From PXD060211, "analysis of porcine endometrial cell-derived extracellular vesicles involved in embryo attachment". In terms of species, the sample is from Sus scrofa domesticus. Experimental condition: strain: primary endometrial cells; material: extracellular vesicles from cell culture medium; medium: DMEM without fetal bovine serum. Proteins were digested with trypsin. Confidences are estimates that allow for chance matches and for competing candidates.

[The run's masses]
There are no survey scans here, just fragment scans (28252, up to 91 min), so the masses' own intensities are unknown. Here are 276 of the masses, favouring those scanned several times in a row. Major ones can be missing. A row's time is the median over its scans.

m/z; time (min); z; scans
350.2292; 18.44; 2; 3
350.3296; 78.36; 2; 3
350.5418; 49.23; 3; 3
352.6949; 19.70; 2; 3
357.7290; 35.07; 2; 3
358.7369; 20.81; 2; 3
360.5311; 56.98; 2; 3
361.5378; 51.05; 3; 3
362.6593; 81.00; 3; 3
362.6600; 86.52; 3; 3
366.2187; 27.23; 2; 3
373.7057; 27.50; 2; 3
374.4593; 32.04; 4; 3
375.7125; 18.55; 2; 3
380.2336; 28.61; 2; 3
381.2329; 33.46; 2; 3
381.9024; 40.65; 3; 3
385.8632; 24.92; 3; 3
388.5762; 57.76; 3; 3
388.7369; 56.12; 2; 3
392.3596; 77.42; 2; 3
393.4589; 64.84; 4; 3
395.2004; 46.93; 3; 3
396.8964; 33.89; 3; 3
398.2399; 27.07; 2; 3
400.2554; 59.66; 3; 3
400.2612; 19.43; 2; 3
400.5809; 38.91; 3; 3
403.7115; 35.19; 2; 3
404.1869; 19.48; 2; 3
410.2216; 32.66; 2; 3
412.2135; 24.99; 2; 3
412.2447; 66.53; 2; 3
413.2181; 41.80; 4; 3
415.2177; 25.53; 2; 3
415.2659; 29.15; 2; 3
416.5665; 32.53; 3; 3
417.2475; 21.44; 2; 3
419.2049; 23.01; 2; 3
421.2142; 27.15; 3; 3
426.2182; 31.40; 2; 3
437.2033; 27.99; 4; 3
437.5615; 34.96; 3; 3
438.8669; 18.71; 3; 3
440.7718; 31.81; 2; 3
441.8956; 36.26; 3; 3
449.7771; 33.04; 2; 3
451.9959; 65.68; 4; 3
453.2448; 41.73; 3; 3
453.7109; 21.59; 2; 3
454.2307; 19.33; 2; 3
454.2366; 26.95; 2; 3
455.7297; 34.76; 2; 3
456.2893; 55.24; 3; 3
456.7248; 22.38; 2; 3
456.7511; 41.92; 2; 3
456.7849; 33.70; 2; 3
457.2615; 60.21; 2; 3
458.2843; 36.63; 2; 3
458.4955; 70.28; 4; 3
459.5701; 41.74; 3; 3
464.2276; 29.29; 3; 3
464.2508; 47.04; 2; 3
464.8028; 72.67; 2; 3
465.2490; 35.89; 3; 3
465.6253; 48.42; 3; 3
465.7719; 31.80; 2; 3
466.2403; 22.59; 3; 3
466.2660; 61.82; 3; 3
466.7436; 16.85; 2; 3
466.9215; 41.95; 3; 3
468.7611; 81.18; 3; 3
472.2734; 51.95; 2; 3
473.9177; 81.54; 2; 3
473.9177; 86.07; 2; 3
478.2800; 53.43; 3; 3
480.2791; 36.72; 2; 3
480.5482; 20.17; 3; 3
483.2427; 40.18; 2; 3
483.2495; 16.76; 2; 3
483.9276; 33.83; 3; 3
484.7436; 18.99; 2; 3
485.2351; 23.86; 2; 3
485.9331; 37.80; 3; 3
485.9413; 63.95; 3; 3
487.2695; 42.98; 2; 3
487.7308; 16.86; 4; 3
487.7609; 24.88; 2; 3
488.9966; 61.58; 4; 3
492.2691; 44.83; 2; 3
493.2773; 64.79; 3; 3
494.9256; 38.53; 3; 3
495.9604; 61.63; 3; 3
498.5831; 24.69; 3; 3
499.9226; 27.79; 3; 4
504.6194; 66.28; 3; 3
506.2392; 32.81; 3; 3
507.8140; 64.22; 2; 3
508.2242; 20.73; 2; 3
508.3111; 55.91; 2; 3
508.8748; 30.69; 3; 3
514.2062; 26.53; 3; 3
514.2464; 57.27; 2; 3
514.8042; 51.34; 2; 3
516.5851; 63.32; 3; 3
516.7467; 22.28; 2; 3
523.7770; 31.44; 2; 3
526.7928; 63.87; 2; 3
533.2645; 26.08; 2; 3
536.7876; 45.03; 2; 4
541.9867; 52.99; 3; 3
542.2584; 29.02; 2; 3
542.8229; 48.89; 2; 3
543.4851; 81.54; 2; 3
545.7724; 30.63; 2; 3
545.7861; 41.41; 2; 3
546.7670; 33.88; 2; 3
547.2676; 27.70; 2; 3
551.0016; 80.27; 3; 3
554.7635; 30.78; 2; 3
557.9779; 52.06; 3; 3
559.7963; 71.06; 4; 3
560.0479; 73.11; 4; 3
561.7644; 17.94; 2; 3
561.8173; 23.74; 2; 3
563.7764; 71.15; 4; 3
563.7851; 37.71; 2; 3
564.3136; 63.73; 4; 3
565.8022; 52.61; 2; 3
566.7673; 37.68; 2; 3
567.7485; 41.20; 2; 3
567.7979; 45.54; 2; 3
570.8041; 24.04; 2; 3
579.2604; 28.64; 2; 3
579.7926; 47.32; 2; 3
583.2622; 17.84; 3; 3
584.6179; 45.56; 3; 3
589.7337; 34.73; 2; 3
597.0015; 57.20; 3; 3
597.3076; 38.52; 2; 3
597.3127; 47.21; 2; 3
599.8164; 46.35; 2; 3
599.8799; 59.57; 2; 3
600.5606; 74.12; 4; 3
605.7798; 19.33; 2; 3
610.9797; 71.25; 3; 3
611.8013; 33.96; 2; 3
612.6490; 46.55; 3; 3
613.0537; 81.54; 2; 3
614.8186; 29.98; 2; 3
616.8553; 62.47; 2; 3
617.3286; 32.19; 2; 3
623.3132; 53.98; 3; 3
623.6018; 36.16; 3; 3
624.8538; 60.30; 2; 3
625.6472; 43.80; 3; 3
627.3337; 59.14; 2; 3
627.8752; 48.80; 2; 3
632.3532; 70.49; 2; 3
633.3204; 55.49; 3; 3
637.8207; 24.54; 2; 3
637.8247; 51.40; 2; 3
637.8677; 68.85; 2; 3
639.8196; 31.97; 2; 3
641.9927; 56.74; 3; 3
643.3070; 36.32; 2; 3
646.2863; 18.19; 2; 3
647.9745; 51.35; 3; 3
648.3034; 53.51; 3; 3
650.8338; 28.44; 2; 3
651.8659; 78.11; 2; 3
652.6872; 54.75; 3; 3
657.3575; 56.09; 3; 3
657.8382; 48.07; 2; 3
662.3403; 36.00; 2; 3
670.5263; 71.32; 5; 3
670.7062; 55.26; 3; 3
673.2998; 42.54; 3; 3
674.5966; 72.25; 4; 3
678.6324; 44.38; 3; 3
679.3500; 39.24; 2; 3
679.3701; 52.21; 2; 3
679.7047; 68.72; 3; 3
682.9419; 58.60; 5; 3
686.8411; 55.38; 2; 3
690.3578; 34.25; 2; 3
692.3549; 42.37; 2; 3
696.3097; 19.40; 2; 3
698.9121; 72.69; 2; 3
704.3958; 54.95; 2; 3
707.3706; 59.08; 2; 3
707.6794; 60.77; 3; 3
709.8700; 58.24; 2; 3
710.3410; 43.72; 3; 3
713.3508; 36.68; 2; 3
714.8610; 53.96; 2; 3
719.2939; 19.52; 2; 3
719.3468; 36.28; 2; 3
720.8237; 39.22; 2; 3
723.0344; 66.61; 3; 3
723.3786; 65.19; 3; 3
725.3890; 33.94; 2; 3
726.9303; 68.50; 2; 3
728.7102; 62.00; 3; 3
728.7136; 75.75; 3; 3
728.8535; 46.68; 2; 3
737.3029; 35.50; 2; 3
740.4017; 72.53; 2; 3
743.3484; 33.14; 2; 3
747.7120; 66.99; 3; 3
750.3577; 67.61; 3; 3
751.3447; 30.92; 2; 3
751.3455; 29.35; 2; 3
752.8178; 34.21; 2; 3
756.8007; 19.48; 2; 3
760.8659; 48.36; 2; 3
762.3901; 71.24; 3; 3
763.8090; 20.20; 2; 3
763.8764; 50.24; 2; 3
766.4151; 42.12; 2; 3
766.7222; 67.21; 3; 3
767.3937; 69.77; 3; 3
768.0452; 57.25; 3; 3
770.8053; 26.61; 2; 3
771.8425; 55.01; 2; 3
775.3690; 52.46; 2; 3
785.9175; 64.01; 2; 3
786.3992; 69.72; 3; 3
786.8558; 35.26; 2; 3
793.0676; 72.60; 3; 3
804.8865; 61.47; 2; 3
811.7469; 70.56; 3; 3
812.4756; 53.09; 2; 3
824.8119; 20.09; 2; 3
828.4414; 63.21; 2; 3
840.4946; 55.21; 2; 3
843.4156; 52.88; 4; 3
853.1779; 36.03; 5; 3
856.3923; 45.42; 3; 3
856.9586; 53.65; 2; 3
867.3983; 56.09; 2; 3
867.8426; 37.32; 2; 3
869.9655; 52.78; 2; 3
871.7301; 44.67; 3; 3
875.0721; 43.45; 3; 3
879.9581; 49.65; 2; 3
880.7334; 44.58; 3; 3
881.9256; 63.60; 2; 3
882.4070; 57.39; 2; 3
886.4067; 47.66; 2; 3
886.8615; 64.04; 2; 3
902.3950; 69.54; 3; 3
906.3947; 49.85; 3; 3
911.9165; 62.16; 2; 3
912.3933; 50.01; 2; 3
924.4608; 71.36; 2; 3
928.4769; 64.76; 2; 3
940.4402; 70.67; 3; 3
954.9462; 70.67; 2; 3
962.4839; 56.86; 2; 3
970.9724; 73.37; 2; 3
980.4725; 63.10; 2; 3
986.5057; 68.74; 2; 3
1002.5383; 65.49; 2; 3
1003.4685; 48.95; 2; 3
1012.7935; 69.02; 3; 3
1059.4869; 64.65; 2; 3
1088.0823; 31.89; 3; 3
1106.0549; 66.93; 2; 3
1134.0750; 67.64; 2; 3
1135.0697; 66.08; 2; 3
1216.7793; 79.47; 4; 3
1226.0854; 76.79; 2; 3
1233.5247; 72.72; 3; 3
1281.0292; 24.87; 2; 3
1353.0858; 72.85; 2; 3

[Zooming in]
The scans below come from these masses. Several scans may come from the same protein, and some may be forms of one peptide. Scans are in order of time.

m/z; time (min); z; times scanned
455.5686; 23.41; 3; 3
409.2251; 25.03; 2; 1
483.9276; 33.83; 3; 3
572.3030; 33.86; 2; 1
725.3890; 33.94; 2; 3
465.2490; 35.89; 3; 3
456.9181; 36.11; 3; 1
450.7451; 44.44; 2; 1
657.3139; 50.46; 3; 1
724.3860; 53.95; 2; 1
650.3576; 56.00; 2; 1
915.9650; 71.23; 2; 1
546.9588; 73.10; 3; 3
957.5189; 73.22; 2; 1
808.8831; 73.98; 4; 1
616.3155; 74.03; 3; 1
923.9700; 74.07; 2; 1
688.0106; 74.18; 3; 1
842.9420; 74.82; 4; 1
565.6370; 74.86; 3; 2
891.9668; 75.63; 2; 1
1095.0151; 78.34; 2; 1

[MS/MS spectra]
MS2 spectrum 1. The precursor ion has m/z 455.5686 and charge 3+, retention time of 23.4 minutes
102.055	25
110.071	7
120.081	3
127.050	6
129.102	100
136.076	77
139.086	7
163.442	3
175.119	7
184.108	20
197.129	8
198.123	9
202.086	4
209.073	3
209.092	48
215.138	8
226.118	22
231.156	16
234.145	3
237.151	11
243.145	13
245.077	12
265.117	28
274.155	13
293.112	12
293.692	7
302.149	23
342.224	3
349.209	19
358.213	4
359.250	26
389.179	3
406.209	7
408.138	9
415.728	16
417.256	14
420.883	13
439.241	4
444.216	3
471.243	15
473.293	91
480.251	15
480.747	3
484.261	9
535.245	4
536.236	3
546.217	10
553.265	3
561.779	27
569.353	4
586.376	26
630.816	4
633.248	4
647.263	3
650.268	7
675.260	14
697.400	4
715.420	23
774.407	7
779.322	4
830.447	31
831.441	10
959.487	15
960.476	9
What each peak is: 175.119 is y1 +R, 359.250 is y2 +K[Propionyl], 473.293 is y3 +N, 237.151 is y3^2, 586.376 is y4 +I, 293.692 is y4^2, 715.420 is y5 +E, 358.213 is y5^2, 830.447 is y6 +D, 415.728 is y6^2, 959.487 is y7 +E, 480.251 is y7^2, 561.779 is y8^2 +Y, 243.145 is b2 +NK, 406.209 is b3 +Y, 535.245 is b4 +E, 650.268 is b5 +D, 779.322 is b6 +E, 569.353 is y4-NH3, 697.400 is y5-H2O, 349.209 is y5-H2O^2, 471.243 is y7-H2O^2, 553.265 is y8-NH3^2, 226.118 is b2-NH3, 389.179 is b3-NH3, 633.248 is b5-NH3, 536.236 is internal-KYED, 102.055 is immonium E, 136.076 is immonium Y
Potential peptides:
1) NKYEDEINK[Propionyl]R (confidence 30%)
2) anything else (confidence 70%)
Protein: Keratin, type II cytoskeletal 1 (KRT1, P04264, Homo sapiens) (or a close relative), a common contaminant, if the peptide is right

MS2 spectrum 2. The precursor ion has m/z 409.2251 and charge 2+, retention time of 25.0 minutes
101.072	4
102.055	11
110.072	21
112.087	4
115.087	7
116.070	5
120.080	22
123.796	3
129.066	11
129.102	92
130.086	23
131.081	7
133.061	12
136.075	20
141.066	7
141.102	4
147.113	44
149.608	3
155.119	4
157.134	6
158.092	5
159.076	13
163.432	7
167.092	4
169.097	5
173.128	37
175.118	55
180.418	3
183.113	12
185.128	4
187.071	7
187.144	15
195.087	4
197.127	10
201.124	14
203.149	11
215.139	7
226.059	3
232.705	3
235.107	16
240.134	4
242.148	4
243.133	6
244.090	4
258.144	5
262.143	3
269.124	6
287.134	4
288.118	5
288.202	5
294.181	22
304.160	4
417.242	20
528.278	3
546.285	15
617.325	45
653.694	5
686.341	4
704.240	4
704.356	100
What each peak is: 175.118 is y1 +R, 304.160 is y2 +E, 417.242 is y3 +I, 546.285 is y4 +E, 617.325 is y5 +A, 704.356 is y6 +S, 201.124 is b2 +IS, 158.092 is y1-NH3, 287.134 is y2-NH3, 528.278 is y4-H2O, 686.341 is y6-H2O, 183.113 is b2-H2O, 173.128 is a2, 288.118 is internal-SAE, 102.055 is immonium E, 112.087 is immonium R-NH3
Potential peptides:
1) ISAEIER (confidence 98%)
Protein: Guanine nucleotide-binding protein subunit alpha (GNA14, A4L2Z4)

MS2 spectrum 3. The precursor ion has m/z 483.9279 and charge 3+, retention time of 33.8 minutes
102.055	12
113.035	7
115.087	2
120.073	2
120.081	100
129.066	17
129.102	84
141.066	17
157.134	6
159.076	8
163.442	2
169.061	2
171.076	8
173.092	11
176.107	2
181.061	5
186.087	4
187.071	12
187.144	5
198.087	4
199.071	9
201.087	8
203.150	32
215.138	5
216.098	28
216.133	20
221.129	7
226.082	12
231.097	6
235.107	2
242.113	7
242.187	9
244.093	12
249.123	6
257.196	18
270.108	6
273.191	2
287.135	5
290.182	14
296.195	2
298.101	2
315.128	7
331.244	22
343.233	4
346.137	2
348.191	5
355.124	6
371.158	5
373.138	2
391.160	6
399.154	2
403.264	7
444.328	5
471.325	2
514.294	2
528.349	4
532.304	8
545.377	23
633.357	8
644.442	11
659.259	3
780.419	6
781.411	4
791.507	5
What each peak is: 273.191 is y4^2, 644.442 is y5 +V, 791.507 is y6 +F, 216.098 is b2 +TN, 287.135 is b3 +A, 659.259 is b6 +ENE, 129.102 is y1-H2O, 528.349 is y4-NH3, 198.087 is b2-H2O, 199.071 is b2-NH3, 270.108 is b3-NH3, 399.154 is b4-NH3, 315.128 is internal-NAE, 348.191 is internal-FVT, 355.124 is internal-ENE-H2O, 373.138 is internal-ENE, 391.160 is internal-NEF, 102.055 is immonium E, 120.081 is immonium F
Potential peptides:
1) TNAENEFVTIK[Propionyl]K (confidence 35%)
2) anything else (confidence 65%)
Protein: Keratin, type II cytoskeletal 1 (KRT1, P04264, Homo sapiens) (or a close relative), a common contaminant, if the peptide is right

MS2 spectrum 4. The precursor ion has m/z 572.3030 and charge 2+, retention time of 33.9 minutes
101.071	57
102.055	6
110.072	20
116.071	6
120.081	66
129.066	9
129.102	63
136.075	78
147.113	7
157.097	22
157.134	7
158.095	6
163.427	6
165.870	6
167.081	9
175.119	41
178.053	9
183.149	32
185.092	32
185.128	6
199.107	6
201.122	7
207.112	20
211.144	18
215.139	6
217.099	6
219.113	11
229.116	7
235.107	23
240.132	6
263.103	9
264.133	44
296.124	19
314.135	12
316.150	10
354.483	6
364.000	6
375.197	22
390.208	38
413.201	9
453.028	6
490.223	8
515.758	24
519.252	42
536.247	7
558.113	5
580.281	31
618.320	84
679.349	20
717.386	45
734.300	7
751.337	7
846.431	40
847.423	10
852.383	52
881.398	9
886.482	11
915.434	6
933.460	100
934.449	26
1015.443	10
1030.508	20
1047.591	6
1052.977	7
What each peak is: 175.119 is y1 +R, 390.208 is y4 +GSA, 519.252 is y5 +E, 618.320 is y6 +V, 717.386 is y7 +V, 846.431 is y8 +E, 933.460 is y9 +S, 1030.508 is y10 +P, 515.758 is y10^2, 211.144 is b2 +LP, 158.095 is y1-NH3, 183.149 is a2, 296.124 is internal-PSE-H2O, 314.135 is internal-PSE, 316.150 is internal-SEV, 413.201 is internal-PSEV, 102.055 is immonium E
Potential peptides:
1) LPSEVVEGSAR (confidence 99%)
Protein: a variant or close relative of Pregnancy zone protein-like (A0A8D1L7Y9)

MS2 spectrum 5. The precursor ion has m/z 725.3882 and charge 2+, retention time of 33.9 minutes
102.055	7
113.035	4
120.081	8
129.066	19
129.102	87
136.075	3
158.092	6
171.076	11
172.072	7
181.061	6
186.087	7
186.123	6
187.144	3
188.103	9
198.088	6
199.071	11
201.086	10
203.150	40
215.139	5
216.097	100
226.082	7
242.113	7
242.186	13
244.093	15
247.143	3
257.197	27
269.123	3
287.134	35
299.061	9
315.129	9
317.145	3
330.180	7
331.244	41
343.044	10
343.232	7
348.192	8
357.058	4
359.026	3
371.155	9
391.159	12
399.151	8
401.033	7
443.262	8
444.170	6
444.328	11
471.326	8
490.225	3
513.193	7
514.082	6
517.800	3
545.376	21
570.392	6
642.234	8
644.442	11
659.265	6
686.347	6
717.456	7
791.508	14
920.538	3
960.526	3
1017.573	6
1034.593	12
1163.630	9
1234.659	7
What each peak is: 545.376 is y4, 644.442 is y5 +V, 791.508 is y6 +F, 920.538 is y7 +E, 1034.593 is y8 +N, 517.800 is y8^2, 1163.630 is y9 +E, 1234.659 is y10 +A, 216.097 is b2 +TN, 287.134 is b3 +A, 659.265 is b6 +ENE, 129.102 is y1-H2O, 1017.573 is y8-NH3, 198.088 is b2-H2O, 199.071 is b2-NH3, 269.123 is b3-H2O, 399.151 is b4-NH3, 513.193 is b5-NH3, 642.234 is b6-NH3, 188.103 is a2, 315.129 is internal-NAE, 330.180 is internal-FVT-H2O, 348.192 is internal-FVT, 391.159 is internal-NEF, 102.055 is immonium E, 120.081 is immonium F
Potential peptides:
1) TNAENEFVTIK[Propionyl]K (confidence 75%)
2) anything else (confidence 25%)
Protein: Keratin, type II cytoskeletal 1 (KRT1, P04264, Homo sapiens) (or a close relative), a common contaminant, if the peptide is right

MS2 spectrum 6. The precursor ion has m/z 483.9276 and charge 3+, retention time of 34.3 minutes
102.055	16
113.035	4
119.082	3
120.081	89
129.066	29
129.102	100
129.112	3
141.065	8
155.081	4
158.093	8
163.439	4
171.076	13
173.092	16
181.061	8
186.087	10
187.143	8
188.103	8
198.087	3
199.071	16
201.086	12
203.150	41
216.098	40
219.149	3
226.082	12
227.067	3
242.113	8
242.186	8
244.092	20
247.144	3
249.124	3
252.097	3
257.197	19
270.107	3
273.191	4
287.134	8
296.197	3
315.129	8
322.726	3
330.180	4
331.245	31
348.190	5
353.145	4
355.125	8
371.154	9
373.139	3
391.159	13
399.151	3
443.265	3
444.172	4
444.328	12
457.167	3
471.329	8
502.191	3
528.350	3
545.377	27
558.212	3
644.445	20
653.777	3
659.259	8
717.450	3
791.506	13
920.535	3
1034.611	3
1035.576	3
What each peak is: 273.191 is y4^2, 644.445 is y5 +V, 322.726 is y5^2, 791.506 is y6 +F, 920.535 is y7 +E, 216.098 is b2 +TN, 287.134 is b3 +A, 659.259 is b6 +ENE, 129.102 is y1-H2O, 528.350 is y4-NH3, 198.087 is b2-H2O, 199.071 is b2-NH3, 270.107 is b3-NH3, 399.151 is b4-NH3, 188.103 is a2, 315.129 is internal-NAE, 330.180 is internal-FVT-H2O, 348.190 is internal-FVT, 355.125 is internal-ENE-H2O, 373.139 is internal-ENE, 391.159 is internal-NEF, 444.172 is internal-AENE, 102.055 is immonium E, 120.081 is immonium F
Potential peptides:
1) TNAENEFVTIK[Propionyl]K (confidence 85%)
2) TNAENEFVTIKK[Propionyl] (confidence 5%)
Localization is not certain.
Protein: Keratin, type II cytoskeletal 1 (KRT1, P04264, Homo sapiens) (or a close relative), a common contaminant

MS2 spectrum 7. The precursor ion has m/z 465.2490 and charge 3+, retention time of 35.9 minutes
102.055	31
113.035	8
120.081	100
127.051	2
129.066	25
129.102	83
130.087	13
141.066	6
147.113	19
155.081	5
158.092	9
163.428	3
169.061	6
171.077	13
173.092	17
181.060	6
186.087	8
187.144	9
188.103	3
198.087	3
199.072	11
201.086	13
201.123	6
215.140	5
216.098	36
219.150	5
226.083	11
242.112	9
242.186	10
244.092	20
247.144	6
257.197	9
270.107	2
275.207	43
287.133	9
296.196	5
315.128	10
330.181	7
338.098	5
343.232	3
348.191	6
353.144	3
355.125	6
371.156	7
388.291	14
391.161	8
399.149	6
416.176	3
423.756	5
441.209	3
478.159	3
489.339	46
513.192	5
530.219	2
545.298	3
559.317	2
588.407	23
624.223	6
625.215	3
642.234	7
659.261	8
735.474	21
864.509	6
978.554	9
Relative to scan 6, the neutral mass is about 56.04 Da lighter. Shared peaks include that scan's b2, b3 and b6. Shifted by that mass: scan 6's y5 to 588.407, y6 to 735.474, y7 to 864.509.
What each peak is: 147.113 is y1 +K, 275.207 is y2 +K, 388.291 is y3 +I, 489.339 is y4 +T, 588.407 is y5 +V, 735.474 is y6 +F, 864.509 is y7 +E, 978.554 is y8 +N, 216.098 is b2 +TN, 287.133 is b3 +A, 416.176 is b4 +E, 530.219 is b5 +N, 659.261 is b6 +E, 129.102 is y1-H2O, 130.087 is y1-NH3, 257.197 is y2-H2O, 423.756 is y7-H2O^2, 545.298 is y9-H2O^2, 198.087 is b2-H2O, 199.072 is b2-NH3, 270.107 is b3-NH3, 399.149 is b4-NH3, 513.192 is b5-NH3, 642.234 is b6-NH3, 188.103 is a2, 158.092 is internal-NA-CO, 173.092 is internal-AE-CO, 186.087 is internal-NA, 187.144 is internal-TI-CO, 201.086 is internal-AE, 201.123 is internal-VT, 215.140 is internal-TI, 219.150 is internal-FV-CO, 226.083 is internal-EN-H2O, 242.186 is internal-IK, 244.092 is internal-EN, 247.144 is internal-FV, 315.128 is internal-NAE, 330.181 is internal-FVT-H2O, 343.232 is internal-TIK, 348.191 is internal-FVT, 391.161 is internal-NEF, 102.055 is immonium E, 120.081 is immonium F
Potential peptides:
1) TNAENEFVTIKK (confidence 99%)
Protein: Keratin, type II cytoskeletal 1 (KRT1, P04264, Homo sapiens) (or a close relative), a common contaminant

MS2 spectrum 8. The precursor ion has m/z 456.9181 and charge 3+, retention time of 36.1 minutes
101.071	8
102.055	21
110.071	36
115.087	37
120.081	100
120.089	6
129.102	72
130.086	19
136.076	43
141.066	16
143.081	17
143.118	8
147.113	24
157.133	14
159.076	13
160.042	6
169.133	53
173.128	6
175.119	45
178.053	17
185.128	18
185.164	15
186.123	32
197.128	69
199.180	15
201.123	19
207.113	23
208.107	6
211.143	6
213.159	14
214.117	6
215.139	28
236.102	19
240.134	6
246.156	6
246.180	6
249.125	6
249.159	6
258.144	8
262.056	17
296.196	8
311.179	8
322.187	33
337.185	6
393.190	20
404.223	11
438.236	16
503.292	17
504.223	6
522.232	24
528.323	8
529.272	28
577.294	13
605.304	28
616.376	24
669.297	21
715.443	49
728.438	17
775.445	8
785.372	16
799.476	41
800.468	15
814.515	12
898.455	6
What each peak is: none made
Potential peptides: unknown

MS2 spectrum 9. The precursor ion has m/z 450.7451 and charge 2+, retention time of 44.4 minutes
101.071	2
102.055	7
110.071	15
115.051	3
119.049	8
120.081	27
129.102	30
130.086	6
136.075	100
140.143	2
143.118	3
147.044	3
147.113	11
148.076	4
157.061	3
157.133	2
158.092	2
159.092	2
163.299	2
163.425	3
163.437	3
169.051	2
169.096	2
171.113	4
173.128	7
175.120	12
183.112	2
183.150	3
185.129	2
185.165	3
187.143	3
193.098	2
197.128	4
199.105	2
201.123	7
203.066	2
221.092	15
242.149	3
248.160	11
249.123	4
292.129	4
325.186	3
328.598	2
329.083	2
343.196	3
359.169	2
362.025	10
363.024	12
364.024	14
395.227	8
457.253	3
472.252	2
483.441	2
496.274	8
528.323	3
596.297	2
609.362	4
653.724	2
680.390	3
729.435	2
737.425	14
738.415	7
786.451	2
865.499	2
What each peak is: 147.113 is y1 +K, 248.160 is y2 +T, 395.227 is y3 +F, 496.274 is y4 +T, 609.362 is y5 +L, 680.390 is y6 +A, 737.425 is y7 +G, 221.092 is b2 +YG, 292.129 is b3 +A, 129.102 is y1-H2O, 130.086 is y1-NH3, 193.098 is a2, 157.133 is internal-AL-CO, 185.129 is internal-AL, 242.149 is internal-GAL, 249.123 is internal-TF, 343.196 is internal-GALT, 120.081 is immonium F, 136.075 is immonium Y
Potential peptides:
1) YGALTFTK (confidence 99%)
Protein: Pregnancy zone protein-like (A0A8D1L7Y9)

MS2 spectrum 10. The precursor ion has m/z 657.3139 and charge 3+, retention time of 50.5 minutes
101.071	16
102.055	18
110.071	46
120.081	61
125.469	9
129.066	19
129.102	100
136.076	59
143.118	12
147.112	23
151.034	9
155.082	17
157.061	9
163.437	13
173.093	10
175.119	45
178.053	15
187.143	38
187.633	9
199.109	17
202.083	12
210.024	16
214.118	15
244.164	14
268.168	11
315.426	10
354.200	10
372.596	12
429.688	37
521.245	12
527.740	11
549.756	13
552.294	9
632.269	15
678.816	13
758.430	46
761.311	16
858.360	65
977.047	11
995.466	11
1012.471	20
What each peak is: none made
Potential peptides: none found

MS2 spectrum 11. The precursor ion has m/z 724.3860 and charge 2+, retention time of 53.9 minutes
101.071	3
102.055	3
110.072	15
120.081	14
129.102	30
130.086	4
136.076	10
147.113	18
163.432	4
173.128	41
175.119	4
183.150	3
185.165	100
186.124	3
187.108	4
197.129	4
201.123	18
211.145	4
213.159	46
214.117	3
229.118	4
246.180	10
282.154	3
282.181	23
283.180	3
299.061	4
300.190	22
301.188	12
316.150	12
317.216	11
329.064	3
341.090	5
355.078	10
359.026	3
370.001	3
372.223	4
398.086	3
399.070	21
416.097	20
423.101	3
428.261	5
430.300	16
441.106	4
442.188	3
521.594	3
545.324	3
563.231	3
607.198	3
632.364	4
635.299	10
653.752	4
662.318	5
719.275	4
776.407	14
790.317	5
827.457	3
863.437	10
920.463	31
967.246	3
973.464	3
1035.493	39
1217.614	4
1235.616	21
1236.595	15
What each peak is: 147.113 is y1 +K, 246.180 is y2 +V, 317.216 is y3 +A, 430.300 is y4 +L, 545.324 is y5 +D, 632.364 is y6 +S, 776.407 is y8 +GS, 863.437 is y9 +S, 920.463 is y10 +G, 1035.493 is y11 +D, 1235.616 is y13 +SL, 213.159 is b2 +LV, 300.190 is b3 +S, 129.102 is y1-H2O, 130.086 is y1-NH3, 1217.614 is y13-H2O, 282.181 is b3-H2O, 185.165 is a2, 173.128 is internal-SL-CO, 187.108 is internal-VS, 201.123 is internal-SL, 229.118 is internal-LD, 316.150 is internal-SLD
Potential peptides:
1) LVSLDGSGSSDLAVK (confidence 99%)
Protein: Pregnancy zone protein-like (A0A8D1L7Y9)

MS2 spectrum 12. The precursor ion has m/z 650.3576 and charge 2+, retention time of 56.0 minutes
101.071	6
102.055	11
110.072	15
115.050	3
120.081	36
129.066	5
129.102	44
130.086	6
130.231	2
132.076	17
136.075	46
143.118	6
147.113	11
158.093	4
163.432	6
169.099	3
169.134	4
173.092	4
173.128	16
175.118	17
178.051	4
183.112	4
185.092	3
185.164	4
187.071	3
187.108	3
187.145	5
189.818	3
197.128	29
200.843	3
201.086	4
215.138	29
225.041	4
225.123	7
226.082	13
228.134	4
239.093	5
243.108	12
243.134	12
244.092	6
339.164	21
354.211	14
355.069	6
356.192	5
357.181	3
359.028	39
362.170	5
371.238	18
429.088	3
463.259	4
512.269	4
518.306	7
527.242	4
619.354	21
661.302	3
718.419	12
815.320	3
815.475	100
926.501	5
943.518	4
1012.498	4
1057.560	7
What each peak is: 175.118 is y1 +R, 371.238 is y3 +PV, 518.306 is y4 +F, 619.354 is y5 +T, 718.419 is y6 +V, 815.475 is y7 +P, 943.518 is y8 +Q, 1057.560 is y9 +N, 243.134 is b2 +EL, 357.181 is b3 +N, 158.093 is y1-NH3, 354.211 is y3-NH3, 926.501 is y8-NH3, 463.259 is y8-H2O^2, 225.123 is b2-H2O, 339.164 is b3-H2O, 102.055 is a1, 215.138 is a2, 169.134 is internal-PV-CO, 197.128 is internal-PV, 228.134 is internal-LN, 243.108 is internal-NQ, 356.192 is internal-LNQ, 101.071 is immonium Q, 120.081 is immonium F
Potential peptides:
1) ELNQPVTFPVR (confidence 99%)
Protein: Family with sequence similarity 151 member B (FAM151B, A0A8D1ELH0)

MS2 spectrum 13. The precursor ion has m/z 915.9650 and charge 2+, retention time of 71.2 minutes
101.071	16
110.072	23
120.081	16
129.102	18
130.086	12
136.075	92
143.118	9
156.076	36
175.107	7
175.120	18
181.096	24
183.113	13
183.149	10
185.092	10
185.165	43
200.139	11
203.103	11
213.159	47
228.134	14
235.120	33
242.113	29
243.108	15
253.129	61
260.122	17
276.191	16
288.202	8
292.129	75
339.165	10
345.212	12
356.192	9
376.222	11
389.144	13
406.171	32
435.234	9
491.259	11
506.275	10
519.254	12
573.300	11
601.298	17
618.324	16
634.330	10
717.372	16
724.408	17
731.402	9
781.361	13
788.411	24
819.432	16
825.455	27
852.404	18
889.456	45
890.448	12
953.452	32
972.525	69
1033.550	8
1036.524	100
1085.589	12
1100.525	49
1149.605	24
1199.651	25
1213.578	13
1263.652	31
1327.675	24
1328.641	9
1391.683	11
What each peak is: 175.120 is y1 +R, 288.202 is y2 +I, 435.234 is y3 +M[Oxidation], 506.275 is y4 +A, 634.330 is y5 +Q, 781.361 is y6 +M[Oxidation], 852.404 is y7 +A, 953.452 is y8 +T, 1100.525 is y9 +F, 213.159 is b2 +LV, 376.222 is b3 +Y, 618.324 is b5 +QN, 731.402 is b6 +I, 717.372 is y6-CH4SO, 788.411 is y7-CH4SO, 889.456 is y8-CH4SO, 1036.524 is y9-CH4SO, 1149.605 is y10-CH4SO, 1263.652 is y11-CH4SO, 601.298 is b5-NH3, 1033.550 is b9-NH3, 185.165 is a2, 356.192 is internal-QNI, 406.171 is internal-YQN, 519.254 is internal-YQNI, 101.071 is immonium Q, 120.081 is immonium F, 136.075 is immonium Y
Potential peptides:
1) LVYQNIFTAM[Oxidation]QAM[Oxidation]IR (confidence 99%)
Protein: Guanine nucleotide-binding protein G(q) subunit alpha (GNAQ, Q2PKF4) (or a close relative)

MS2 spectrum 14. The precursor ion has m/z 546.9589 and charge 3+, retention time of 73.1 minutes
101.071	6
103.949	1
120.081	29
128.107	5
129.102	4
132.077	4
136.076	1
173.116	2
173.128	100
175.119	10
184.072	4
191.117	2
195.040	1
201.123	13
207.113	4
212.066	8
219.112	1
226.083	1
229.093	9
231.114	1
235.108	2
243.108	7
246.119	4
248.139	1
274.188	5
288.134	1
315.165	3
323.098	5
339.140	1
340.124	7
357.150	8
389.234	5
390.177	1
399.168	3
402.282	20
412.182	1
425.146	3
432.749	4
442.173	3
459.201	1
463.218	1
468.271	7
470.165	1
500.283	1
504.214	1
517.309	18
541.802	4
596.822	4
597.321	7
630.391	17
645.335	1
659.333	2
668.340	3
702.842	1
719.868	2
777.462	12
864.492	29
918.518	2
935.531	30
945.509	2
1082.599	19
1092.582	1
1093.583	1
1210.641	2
What each peak is: 175.119 is y1 +R, 274.188 is y2 +V, 402.282 is y3 +K, 517.309 is y4 +D, 630.391 is y5 +I, 777.462 is y6 +F, 389.234 is y6^2, 864.492 is y7 +S, 432.749 is y7^2, 935.531 is y8 +A, 468.271 is y8^2, 1082.599 is y9 +F, 541.802 is y9^2, 719.868 is y12^2 +NNQ, 201.123 is b2 +SL, 315.165 is b3 +N, 500.283 is y4-NH3, 596.822 is y10-H2O^2, 597.321 is y10-NH3^2, 412.182 is b4-NH3, 173.128 is a2, 191.117 is internal-FA-CO, 207.113 is internal-SF-CO, 219.112 is internal-FA, 229.093 is internal-NN, 235.108 is internal-SF, 243.108 is internal-NQ, 357.150 is internal-NNQ, 390.177 is internal-NQF, 463.218 is internal-SFID, 101.071 is immonium Q, 120.081 is immonium F
Potential peptides:
1) SLNNQFASFIDKVR (confidence 99%)
Protein: Keratin, type II cytoskeletal 1 (KRT1, P04264, Homo sapiens) (or a close relative), a common contaminant

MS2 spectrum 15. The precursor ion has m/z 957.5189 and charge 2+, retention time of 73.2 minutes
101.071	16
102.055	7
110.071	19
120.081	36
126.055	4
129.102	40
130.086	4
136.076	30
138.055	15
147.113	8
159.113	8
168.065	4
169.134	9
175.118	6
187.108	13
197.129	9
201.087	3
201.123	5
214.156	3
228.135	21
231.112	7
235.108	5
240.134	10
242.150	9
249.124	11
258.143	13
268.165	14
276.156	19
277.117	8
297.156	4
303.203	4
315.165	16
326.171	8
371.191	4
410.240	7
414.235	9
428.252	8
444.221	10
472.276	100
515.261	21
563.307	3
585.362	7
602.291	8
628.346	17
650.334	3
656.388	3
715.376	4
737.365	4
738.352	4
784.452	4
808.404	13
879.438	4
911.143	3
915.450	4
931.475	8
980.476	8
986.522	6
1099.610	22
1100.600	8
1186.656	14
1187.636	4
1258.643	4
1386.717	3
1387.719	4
What each peak is: 147.113 is y1 +K, 276.156 is y2 +E, 472.276 is y4 +PV, 585.362 is y5 +I, 784.452 is y7 +QA, 1099.610 is y10 +PAF, 1186.656 is y11 +S, 1386.717 is y13 +EA, 187.108 is b2 +VS, 414.235 is b4 +VQ, 129.102 is y1-H2O, 130.086 is y1-NH3, 258.143 is y2-H2O, 268.165 is b3-H2O, 159.113 is a2, 297.156 is internal-SVQ-H2O, 315.165 is internal-SVQ, 326.171 is internal-PVE, 371.191 is internal-QLE, 410.240 is internal-QAIP, 428.252 is internal-SVQL, 444.221 is internal-PAFQ, 515.261 is internal-PAFQA, 628.346 is internal-PAFQAI, 101.071 is immonium Q, 102.055 is immonium E, 120.081 is immonium F, 1387.719 is y13 13C
Potential peptides:
1) VSVQLEASPAFQAIPVEK via the M+1 peak (confidence 80%)
2) anything else (confidence 20%)
Protein: Pregnancy zone protein-like (A0A8D1L7Y9), if the peptide is right

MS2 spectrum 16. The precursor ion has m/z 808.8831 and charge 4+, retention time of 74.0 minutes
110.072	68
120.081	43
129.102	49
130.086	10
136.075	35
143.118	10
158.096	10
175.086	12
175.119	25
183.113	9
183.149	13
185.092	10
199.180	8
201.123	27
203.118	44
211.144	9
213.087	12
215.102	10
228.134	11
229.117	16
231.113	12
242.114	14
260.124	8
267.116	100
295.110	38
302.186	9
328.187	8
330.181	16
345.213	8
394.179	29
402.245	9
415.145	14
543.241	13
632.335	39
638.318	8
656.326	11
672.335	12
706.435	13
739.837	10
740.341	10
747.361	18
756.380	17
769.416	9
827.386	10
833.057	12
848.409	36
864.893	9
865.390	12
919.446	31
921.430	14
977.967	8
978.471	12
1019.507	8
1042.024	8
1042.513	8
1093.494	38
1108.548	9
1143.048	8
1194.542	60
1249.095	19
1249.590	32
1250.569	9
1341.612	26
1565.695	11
What each peak is: 175.119 is y1 +R, 402.245 is y3 +NI, 632.335 is y5 +TE, 747.361 is y6 +D, 848.409 is y7 +T, 919.446 is y8 +A, 1093.494 is y9 +C[+71.0371], 1194.542 is y10 +T, 1341.612 is y11 +F, 739.837 is y12^2 +H, 1565.695 is y13 +S, 864.893 is y14^2 +Y, 921.430 is y15^2 +I, 977.967 is y16^2 +I, 1042.024 is y17^2 +K, 1143.048 is y19^2 +SD, 1249.095 is y21^2 +PD, 833.057 is y21^3, 295.110 is b2 +M[+15.9949]F, 394.179 is b3 +V, 231.113 is b2-CH4SO, 330.181 is b3-CH4SO, 672.335 is b6-CH4SO, 267.116 is a2, 185.092 is internal-PD-CO, 201.123 is internal-DL-CO, 213.087 is internal-PD, 215.102 is internal-VD, 228.134 is internal-LN, 229.117 is internal-DL, 328.187 is internal-VDL, 415.145 is internal-PDSD, 543.241 is internal-PDSDK, 656.326 is internal-PDSDKI, 110.072 is immonium H, 120.081 is immonium F, 136.075 is immonium Y, 740.341 is y12^2 13C, 865.390 is y14^2 13C, 978.471 is y16^2 13C, 1249.590 is y21^2 13C
Potential peptides:
1) M[+15.9949]FVDLNPDSDKIIYSHFTC[+71.0371]ATDTENIR (confidence 90%)
Protein: Guanine nucleotide-binding protein G(q) subunit alpha (GNAQ, Q2PKF4) (or a close relative)

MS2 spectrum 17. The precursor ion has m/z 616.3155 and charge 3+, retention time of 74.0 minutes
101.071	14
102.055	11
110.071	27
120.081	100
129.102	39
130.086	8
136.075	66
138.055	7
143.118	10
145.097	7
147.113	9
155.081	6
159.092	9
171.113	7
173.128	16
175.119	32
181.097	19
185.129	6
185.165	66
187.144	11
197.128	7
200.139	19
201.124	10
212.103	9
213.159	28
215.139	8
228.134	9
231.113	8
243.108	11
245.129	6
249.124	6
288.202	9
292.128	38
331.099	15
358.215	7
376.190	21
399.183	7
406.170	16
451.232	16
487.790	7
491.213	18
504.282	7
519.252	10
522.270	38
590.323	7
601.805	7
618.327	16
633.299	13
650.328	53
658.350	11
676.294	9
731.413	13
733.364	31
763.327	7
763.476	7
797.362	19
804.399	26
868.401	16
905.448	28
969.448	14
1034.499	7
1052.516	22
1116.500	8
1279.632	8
Against scan 13, this peptide measures about 16.01 Da heavier. Recurring here: that scan's b2, b5, b6, y1 and y2. Shifted by that mass: that scan's y3 to 451.232, y5 to 650.328, y6 to 797.362, y7 to 868.401, y8 to 969.448.
What each peak is: 175.119 is y1 +R, 288.202 is y2 +I, 451.232 is y3 +M[Dioxidation], 522.270 is y4 +A, 650.328 is y5 +Q, 797.362 is y6 +M[Oxidation], 399.183 is y6^2, 868.401 is y7 +A, 969.448 is y8 +T, 213.159 is b2 +LV, 504.282 is b4 +YQ, 618.327 is b5 +N, 731.413 is b6 +I, 633.299 is y5-NH3, 733.364 is y6-CH4SO, 804.399 is y7-CH4SO, 905.448 is y8-CH4SO, 1052.516 is y9-CH4SO, 358.215 is b3-H2O, 185.165 is a2, 200.139 is internal-NI-CO, 228.134 is internal-NI, 231.113 is internal-FT-H2O, 243.108 is internal-QN, 249.124 is internal-FT, 292.128 is internal-YQ, 406.170 is internal-YQN, 519.252 is internal-YQNI, 101.071 is immonium Q, 120.081 is immonium F, 136.075 is immonium Y
Potential peptides:
1) LVYQNIFTAM[Oxidation]QAM[Dioxidation]IR (confidence 90%)
Protein: Guanine nucleotide-binding protein G(q) subunit alpha (GNAQ, Q2PKF4) (or a close relative)

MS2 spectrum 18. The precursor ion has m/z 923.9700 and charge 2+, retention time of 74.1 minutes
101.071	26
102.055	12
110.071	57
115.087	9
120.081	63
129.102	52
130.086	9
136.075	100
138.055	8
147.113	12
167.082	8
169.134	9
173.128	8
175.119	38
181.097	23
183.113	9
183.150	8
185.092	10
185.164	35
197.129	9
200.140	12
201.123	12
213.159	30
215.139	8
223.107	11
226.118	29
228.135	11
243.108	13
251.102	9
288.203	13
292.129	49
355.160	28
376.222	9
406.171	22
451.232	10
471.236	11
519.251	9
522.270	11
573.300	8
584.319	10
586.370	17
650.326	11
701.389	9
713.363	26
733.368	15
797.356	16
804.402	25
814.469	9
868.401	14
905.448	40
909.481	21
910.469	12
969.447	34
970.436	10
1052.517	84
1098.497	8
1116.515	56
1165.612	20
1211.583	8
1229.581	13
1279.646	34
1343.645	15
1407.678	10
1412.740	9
The same neutral mass as scan 17, at another charge and at about the same time. Recurring here: that scan's y1, y2, y3, y4, y5, y6, y7 and y8.
What each peak is: 175.119 is y1 +R, 288.203 is y2 +I, 451.232 is y3 +M[Dioxidation], 522.270 is y4 +A, 650.326 is y5 +Q, 797.356 is y6 +M[Oxidation], 868.401 is y7 +A, 969.447 is y8 +T, 1116.515 is y9 +F, 1343.645 is y11 +NI, 213.159 is b2 +LV, 376.222 is b3 +Y, 733.368 is y6-CH4SO, 804.402 is y7-CH4SO, 905.448 is y8-CH4SO, 1052.517 is y9-CH4SO, 1098.497 is y9-H2O, 1211.583 is y10-H2O, 1279.646 is y11-CH4SO, 185.164 is a2, 406.171 is internal-YQN, 519.251 is internal-YQNI, 101.071 is immonium Q, 120.081 is immonium F, 136.075 is immonium Y
Potential peptides:
1) LVYQNIFTAM[Oxidation]QAM[Dioxidation]IR (confidence 90%)
Protein: Guanine nucleotide-binding protein G(q) subunit alpha (GNAQ, Q2PKF4) (or a close relative)

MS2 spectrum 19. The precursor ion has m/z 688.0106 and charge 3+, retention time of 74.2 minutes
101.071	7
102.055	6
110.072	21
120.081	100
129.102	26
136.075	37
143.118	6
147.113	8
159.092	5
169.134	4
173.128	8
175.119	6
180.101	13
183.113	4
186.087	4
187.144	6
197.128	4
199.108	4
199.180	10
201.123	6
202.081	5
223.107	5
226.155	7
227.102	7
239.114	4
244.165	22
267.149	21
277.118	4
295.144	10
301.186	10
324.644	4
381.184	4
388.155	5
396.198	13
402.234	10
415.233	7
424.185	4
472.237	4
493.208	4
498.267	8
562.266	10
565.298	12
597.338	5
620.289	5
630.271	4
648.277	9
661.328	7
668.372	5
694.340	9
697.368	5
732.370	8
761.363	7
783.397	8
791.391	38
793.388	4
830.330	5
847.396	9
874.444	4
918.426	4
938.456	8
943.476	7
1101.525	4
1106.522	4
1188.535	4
What each peak is: 147.113 is y1 +K, 244.165 is y2 +P, 301.186 is y3 +G, 402.234 is y4 +T, 565.298 is y5 +Y, 694.340 is y6 +E, 791.391 is y7 +P, 396.198 is y7^2, 938.456 is y8 +F, 1101.525 is y9 +Y, 424.185 is b3 +IM[Oxidation]Y, 648.277 is b5 +SH, 324.644 is b5^2, 761.363 is b6 +L, 381.184 is b6^2, 874.444 is b7 +I, 129.102 is y1-H2O, 226.155 is y2-H2O, 197.128 is b2-CH4SO, 493.208 is b4-H2O, 630.271 is b5-H2O, 697.368 is b6-CH4SO, 943.476 is b8-H2O, 472.237 is b8-H2O^2, 1106.522 is b9-H2O, 173.128 is internal-IS-CO, 183.113 is internal-IS-H2O, 199.108 is internal-PE-CO, 201.123 is internal-IS, 227.102 is internal-PE, 102.055 is immonium E, 110.072 is immonium H, 120.081 is immonium F, 136.075 is immonium Y
Potential peptides:
1) IM[Oxidation]YSHLISYFPEYTGPK (confidence 90%)
Protein: Guanine nucleotide-binding protein subunit alpha (GNA14, A4L2Z4)

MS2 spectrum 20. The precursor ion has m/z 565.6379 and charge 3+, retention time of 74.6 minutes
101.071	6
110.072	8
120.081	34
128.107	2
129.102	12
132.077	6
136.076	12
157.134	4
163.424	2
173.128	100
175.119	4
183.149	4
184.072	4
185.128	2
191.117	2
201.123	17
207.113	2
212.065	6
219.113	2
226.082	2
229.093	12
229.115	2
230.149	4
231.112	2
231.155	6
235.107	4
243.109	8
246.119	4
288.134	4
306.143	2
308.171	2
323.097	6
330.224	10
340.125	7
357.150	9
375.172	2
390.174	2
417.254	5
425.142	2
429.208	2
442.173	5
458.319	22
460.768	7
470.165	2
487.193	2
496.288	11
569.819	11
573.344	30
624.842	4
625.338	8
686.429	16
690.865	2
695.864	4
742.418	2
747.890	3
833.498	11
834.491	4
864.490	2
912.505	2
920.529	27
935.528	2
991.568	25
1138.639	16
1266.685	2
What each peak is: none made
Potential peptides: none found

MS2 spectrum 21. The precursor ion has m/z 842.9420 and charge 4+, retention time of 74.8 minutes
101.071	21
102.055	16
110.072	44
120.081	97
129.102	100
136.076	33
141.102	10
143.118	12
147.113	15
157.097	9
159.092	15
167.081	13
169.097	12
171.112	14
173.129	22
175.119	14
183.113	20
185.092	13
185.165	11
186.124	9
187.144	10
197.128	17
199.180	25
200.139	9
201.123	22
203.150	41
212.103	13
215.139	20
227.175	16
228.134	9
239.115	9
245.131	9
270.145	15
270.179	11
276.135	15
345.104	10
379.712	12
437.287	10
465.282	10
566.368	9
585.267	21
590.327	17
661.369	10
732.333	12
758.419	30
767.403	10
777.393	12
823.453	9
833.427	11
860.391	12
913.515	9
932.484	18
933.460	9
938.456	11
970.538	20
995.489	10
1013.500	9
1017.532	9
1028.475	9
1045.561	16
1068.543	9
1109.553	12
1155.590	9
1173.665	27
What each peak is: none made
Potential peptides: unknown

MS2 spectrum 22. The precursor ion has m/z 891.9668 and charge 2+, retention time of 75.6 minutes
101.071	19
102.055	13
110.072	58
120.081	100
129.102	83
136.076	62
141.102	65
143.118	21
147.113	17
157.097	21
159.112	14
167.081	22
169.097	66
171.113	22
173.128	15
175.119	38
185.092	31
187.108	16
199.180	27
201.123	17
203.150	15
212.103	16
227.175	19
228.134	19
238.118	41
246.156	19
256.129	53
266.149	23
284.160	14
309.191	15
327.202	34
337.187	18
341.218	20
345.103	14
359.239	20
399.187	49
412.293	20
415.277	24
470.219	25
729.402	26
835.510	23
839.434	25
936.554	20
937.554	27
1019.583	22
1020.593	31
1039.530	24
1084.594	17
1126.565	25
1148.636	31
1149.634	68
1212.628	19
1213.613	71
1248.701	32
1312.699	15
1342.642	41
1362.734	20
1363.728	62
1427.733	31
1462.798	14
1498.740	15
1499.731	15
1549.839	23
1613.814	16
What each peak is: 175.119 is y1 +R, 246.156 is y2 +A, 359.239 is y3 +L, 835.510 is y7, 936.554 is y8 +T, 1212.628 is y10 +EM[Oxidation], 169.097 is b2 +AP, 256.129 is b3 +S, 1019.583 is y9-CH4SO, 1148.636 is y10-CH4SO, 1362.734 is y12-CH4SO, 238.118 is b3-H2O, 337.187 is b4-H2O, 141.102 is a2, 228.134 is a3, 266.149 is internal-PSV-H2O, 284.160 is internal-PSV, 399.187 is internal-PSVD, 102.055 is immonium E, 136.076 is immonium Y, 937.554 is y8 13C, 1020.593 is y9-CH4SO 13C, 1149.634 is y10-CH4SO 13C, 1363.728 is y12-CH4SO 13C
Potential peptides:
1) APSVDVEM[Oxidation]TSYLLLAR via the M+2 peak (confidence 99%)
Protein: Pregnancy zone protein-like (A0A8D1L7Y9)

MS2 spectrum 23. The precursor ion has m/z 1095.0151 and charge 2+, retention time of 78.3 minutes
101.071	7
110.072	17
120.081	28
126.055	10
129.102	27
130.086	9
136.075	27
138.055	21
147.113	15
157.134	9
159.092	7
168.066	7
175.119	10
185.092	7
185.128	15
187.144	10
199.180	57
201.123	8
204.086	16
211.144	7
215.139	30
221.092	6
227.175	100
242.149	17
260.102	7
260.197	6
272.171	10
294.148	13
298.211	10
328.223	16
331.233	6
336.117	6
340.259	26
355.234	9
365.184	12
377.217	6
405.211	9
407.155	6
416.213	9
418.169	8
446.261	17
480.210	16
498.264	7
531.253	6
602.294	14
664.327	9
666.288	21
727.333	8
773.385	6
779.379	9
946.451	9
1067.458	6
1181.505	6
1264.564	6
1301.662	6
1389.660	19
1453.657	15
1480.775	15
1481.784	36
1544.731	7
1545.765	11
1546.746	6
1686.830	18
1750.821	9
What each peak is: 147.113 is y1 +K, 294.148 is y2 +M[+15.9949], 365.184 is y3 +A, 480.210 is y4 +D, 666.288 is y5 +W, 779.379 is y6 +I, 1067.458 is y8 +C[+71.0371]N, 1181.505 is y9 +N, 227.175 is b2 +LL, 340.259 is b3 +L, 129.102 is y1-H2O, 130.086 is y1-NH3, 416.213 is y4-CH4SO, 602.294 is y5-CH4SO, 199.180 is a2, 242.149 is internal-LAG, 298.211 is internal-LLA, 336.117 is internal-GYD, 355.234 is internal-LLAG, 405.211 is internal-LAGY, 407.155 is internal-AGYD, 120.081 is immonium F, 136.075 is immonium Y, 159.092 is immonium W
Potential peptides:
1) LLLAGYDDFNC[+71.0371]NIWDAM[+15.9949]K (confidence 90%)
Protein: Guanine nucleotide-binding protein G(I)/G(S)/G(T) subunit beta-2 (A0A480ZG01)

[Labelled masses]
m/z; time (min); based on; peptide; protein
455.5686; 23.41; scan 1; NKYEDEINK[Propionyl]R (only a guess); KRT1 of Homo sapiens (or a close relative), a contaminant, if the peptide is right
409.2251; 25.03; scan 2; ISAEIER; GNA14
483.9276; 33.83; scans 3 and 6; TNAENEFVTIK[Propionyl]K (site uncertain); KRT1 of Homo sapiens (or a close relative), a contaminant
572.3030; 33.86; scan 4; LPSEVVEGSAR; a variant or close relative of Pregnancy zone protein-like (A0A8D1L7Y9)
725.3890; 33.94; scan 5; TNAENEFVTIK[Propionyl]K (uncertain); KRT1 of Homo sapiens (or a close relative), a contaminant, if the peptide is right
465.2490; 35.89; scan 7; TNAENEFVTIKK; KRT1 of Homo sapiens (or a close relative), a contaminant
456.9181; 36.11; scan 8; not assigned; -
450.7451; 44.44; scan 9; YGALTFTK; Pregnancy zone protein-like (A0A8D1L7Y9)
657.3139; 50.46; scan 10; not assigned; -
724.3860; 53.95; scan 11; LVSLDGSGSSDLAVK; Pregnancy zone protein-like (A0A8D1L7Y9)
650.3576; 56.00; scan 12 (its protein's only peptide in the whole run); ELNQPVTFPVR; FAM151B (rests on one peptide)
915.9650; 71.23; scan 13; LVYQNIFTAM[Oxidation]QAM[Oxidation]IR; GNAQ (or a close relative)
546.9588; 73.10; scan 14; SLNNQFASFIDKVR; KRT1 of Homo sapiens (or a close relative), a contaminant
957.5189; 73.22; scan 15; VSVQLEASPAFQAIPVEK via the M+1 peak (uncertain); Pregnancy zone protein-like (A0A8D1L7Y9), if the peptide is right
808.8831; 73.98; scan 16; M[+15.9949]FVDLNPDSDKIIYSHFTC[+71.0371]ATDTENIR; GNAQ (or a close relative)
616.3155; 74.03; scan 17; LVYQNIFTAM[Oxidation]QAM[Dioxidation]IR; GNAQ (or a close relative)
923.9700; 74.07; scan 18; LVYQNIFTAM[Oxidation]QAM[Dioxidation]IR; GNAQ (or a close relative)
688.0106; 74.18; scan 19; IM[Oxidation]YSHLISYFPEYTGPK; GNA14
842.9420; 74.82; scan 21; not assigned; -
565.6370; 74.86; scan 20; not assigned; -
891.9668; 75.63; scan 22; APSVDVEM[Oxidation]TSYLLLAR via the M+2 peak; Pregnancy zone protein-like (A0A8D1L7Y9)
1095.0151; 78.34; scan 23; LLLAGYDDFNC[+71.0371]NIWDAM[+15.9949]K; Guanine nucleotide-binding protein G(I)/G(S)/G(T) subunit beta-2 (A0A480ZG01)

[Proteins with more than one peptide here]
- Scans 2 and 19: 2 peptides of Guanine nucleotide-binding protein subunit alpha (GNA14, A4L2Z4). These scans cover residues 17-23 and 279-295 of its 355 residues.
- Scans 4, 9, 11 and 22: 4 peptides of Pregnancy zone protein-like (A0A8D1L7Y9) or of its close relatives. Scan 15 may belong here too.
- Scans 6, 7 and 14: 2 peptides of Keratin, type II cytoskeletal 1 (KRT1, P04264, Homo sapiens), a common contaminant. These scans cover residues 186-199 and 278-289 of its 644 residues. Scans 1, 3 and 5 may belong here too.
- Scans 13, 16, 17 and 18: 2 peptides of Guanine nucleotide-binding protein G(q) subunit alpha (GNAQ, Q2PKF4). These scans cover residues 78-92 and 312-338 of its 359 residues. Each could also come from a close relative.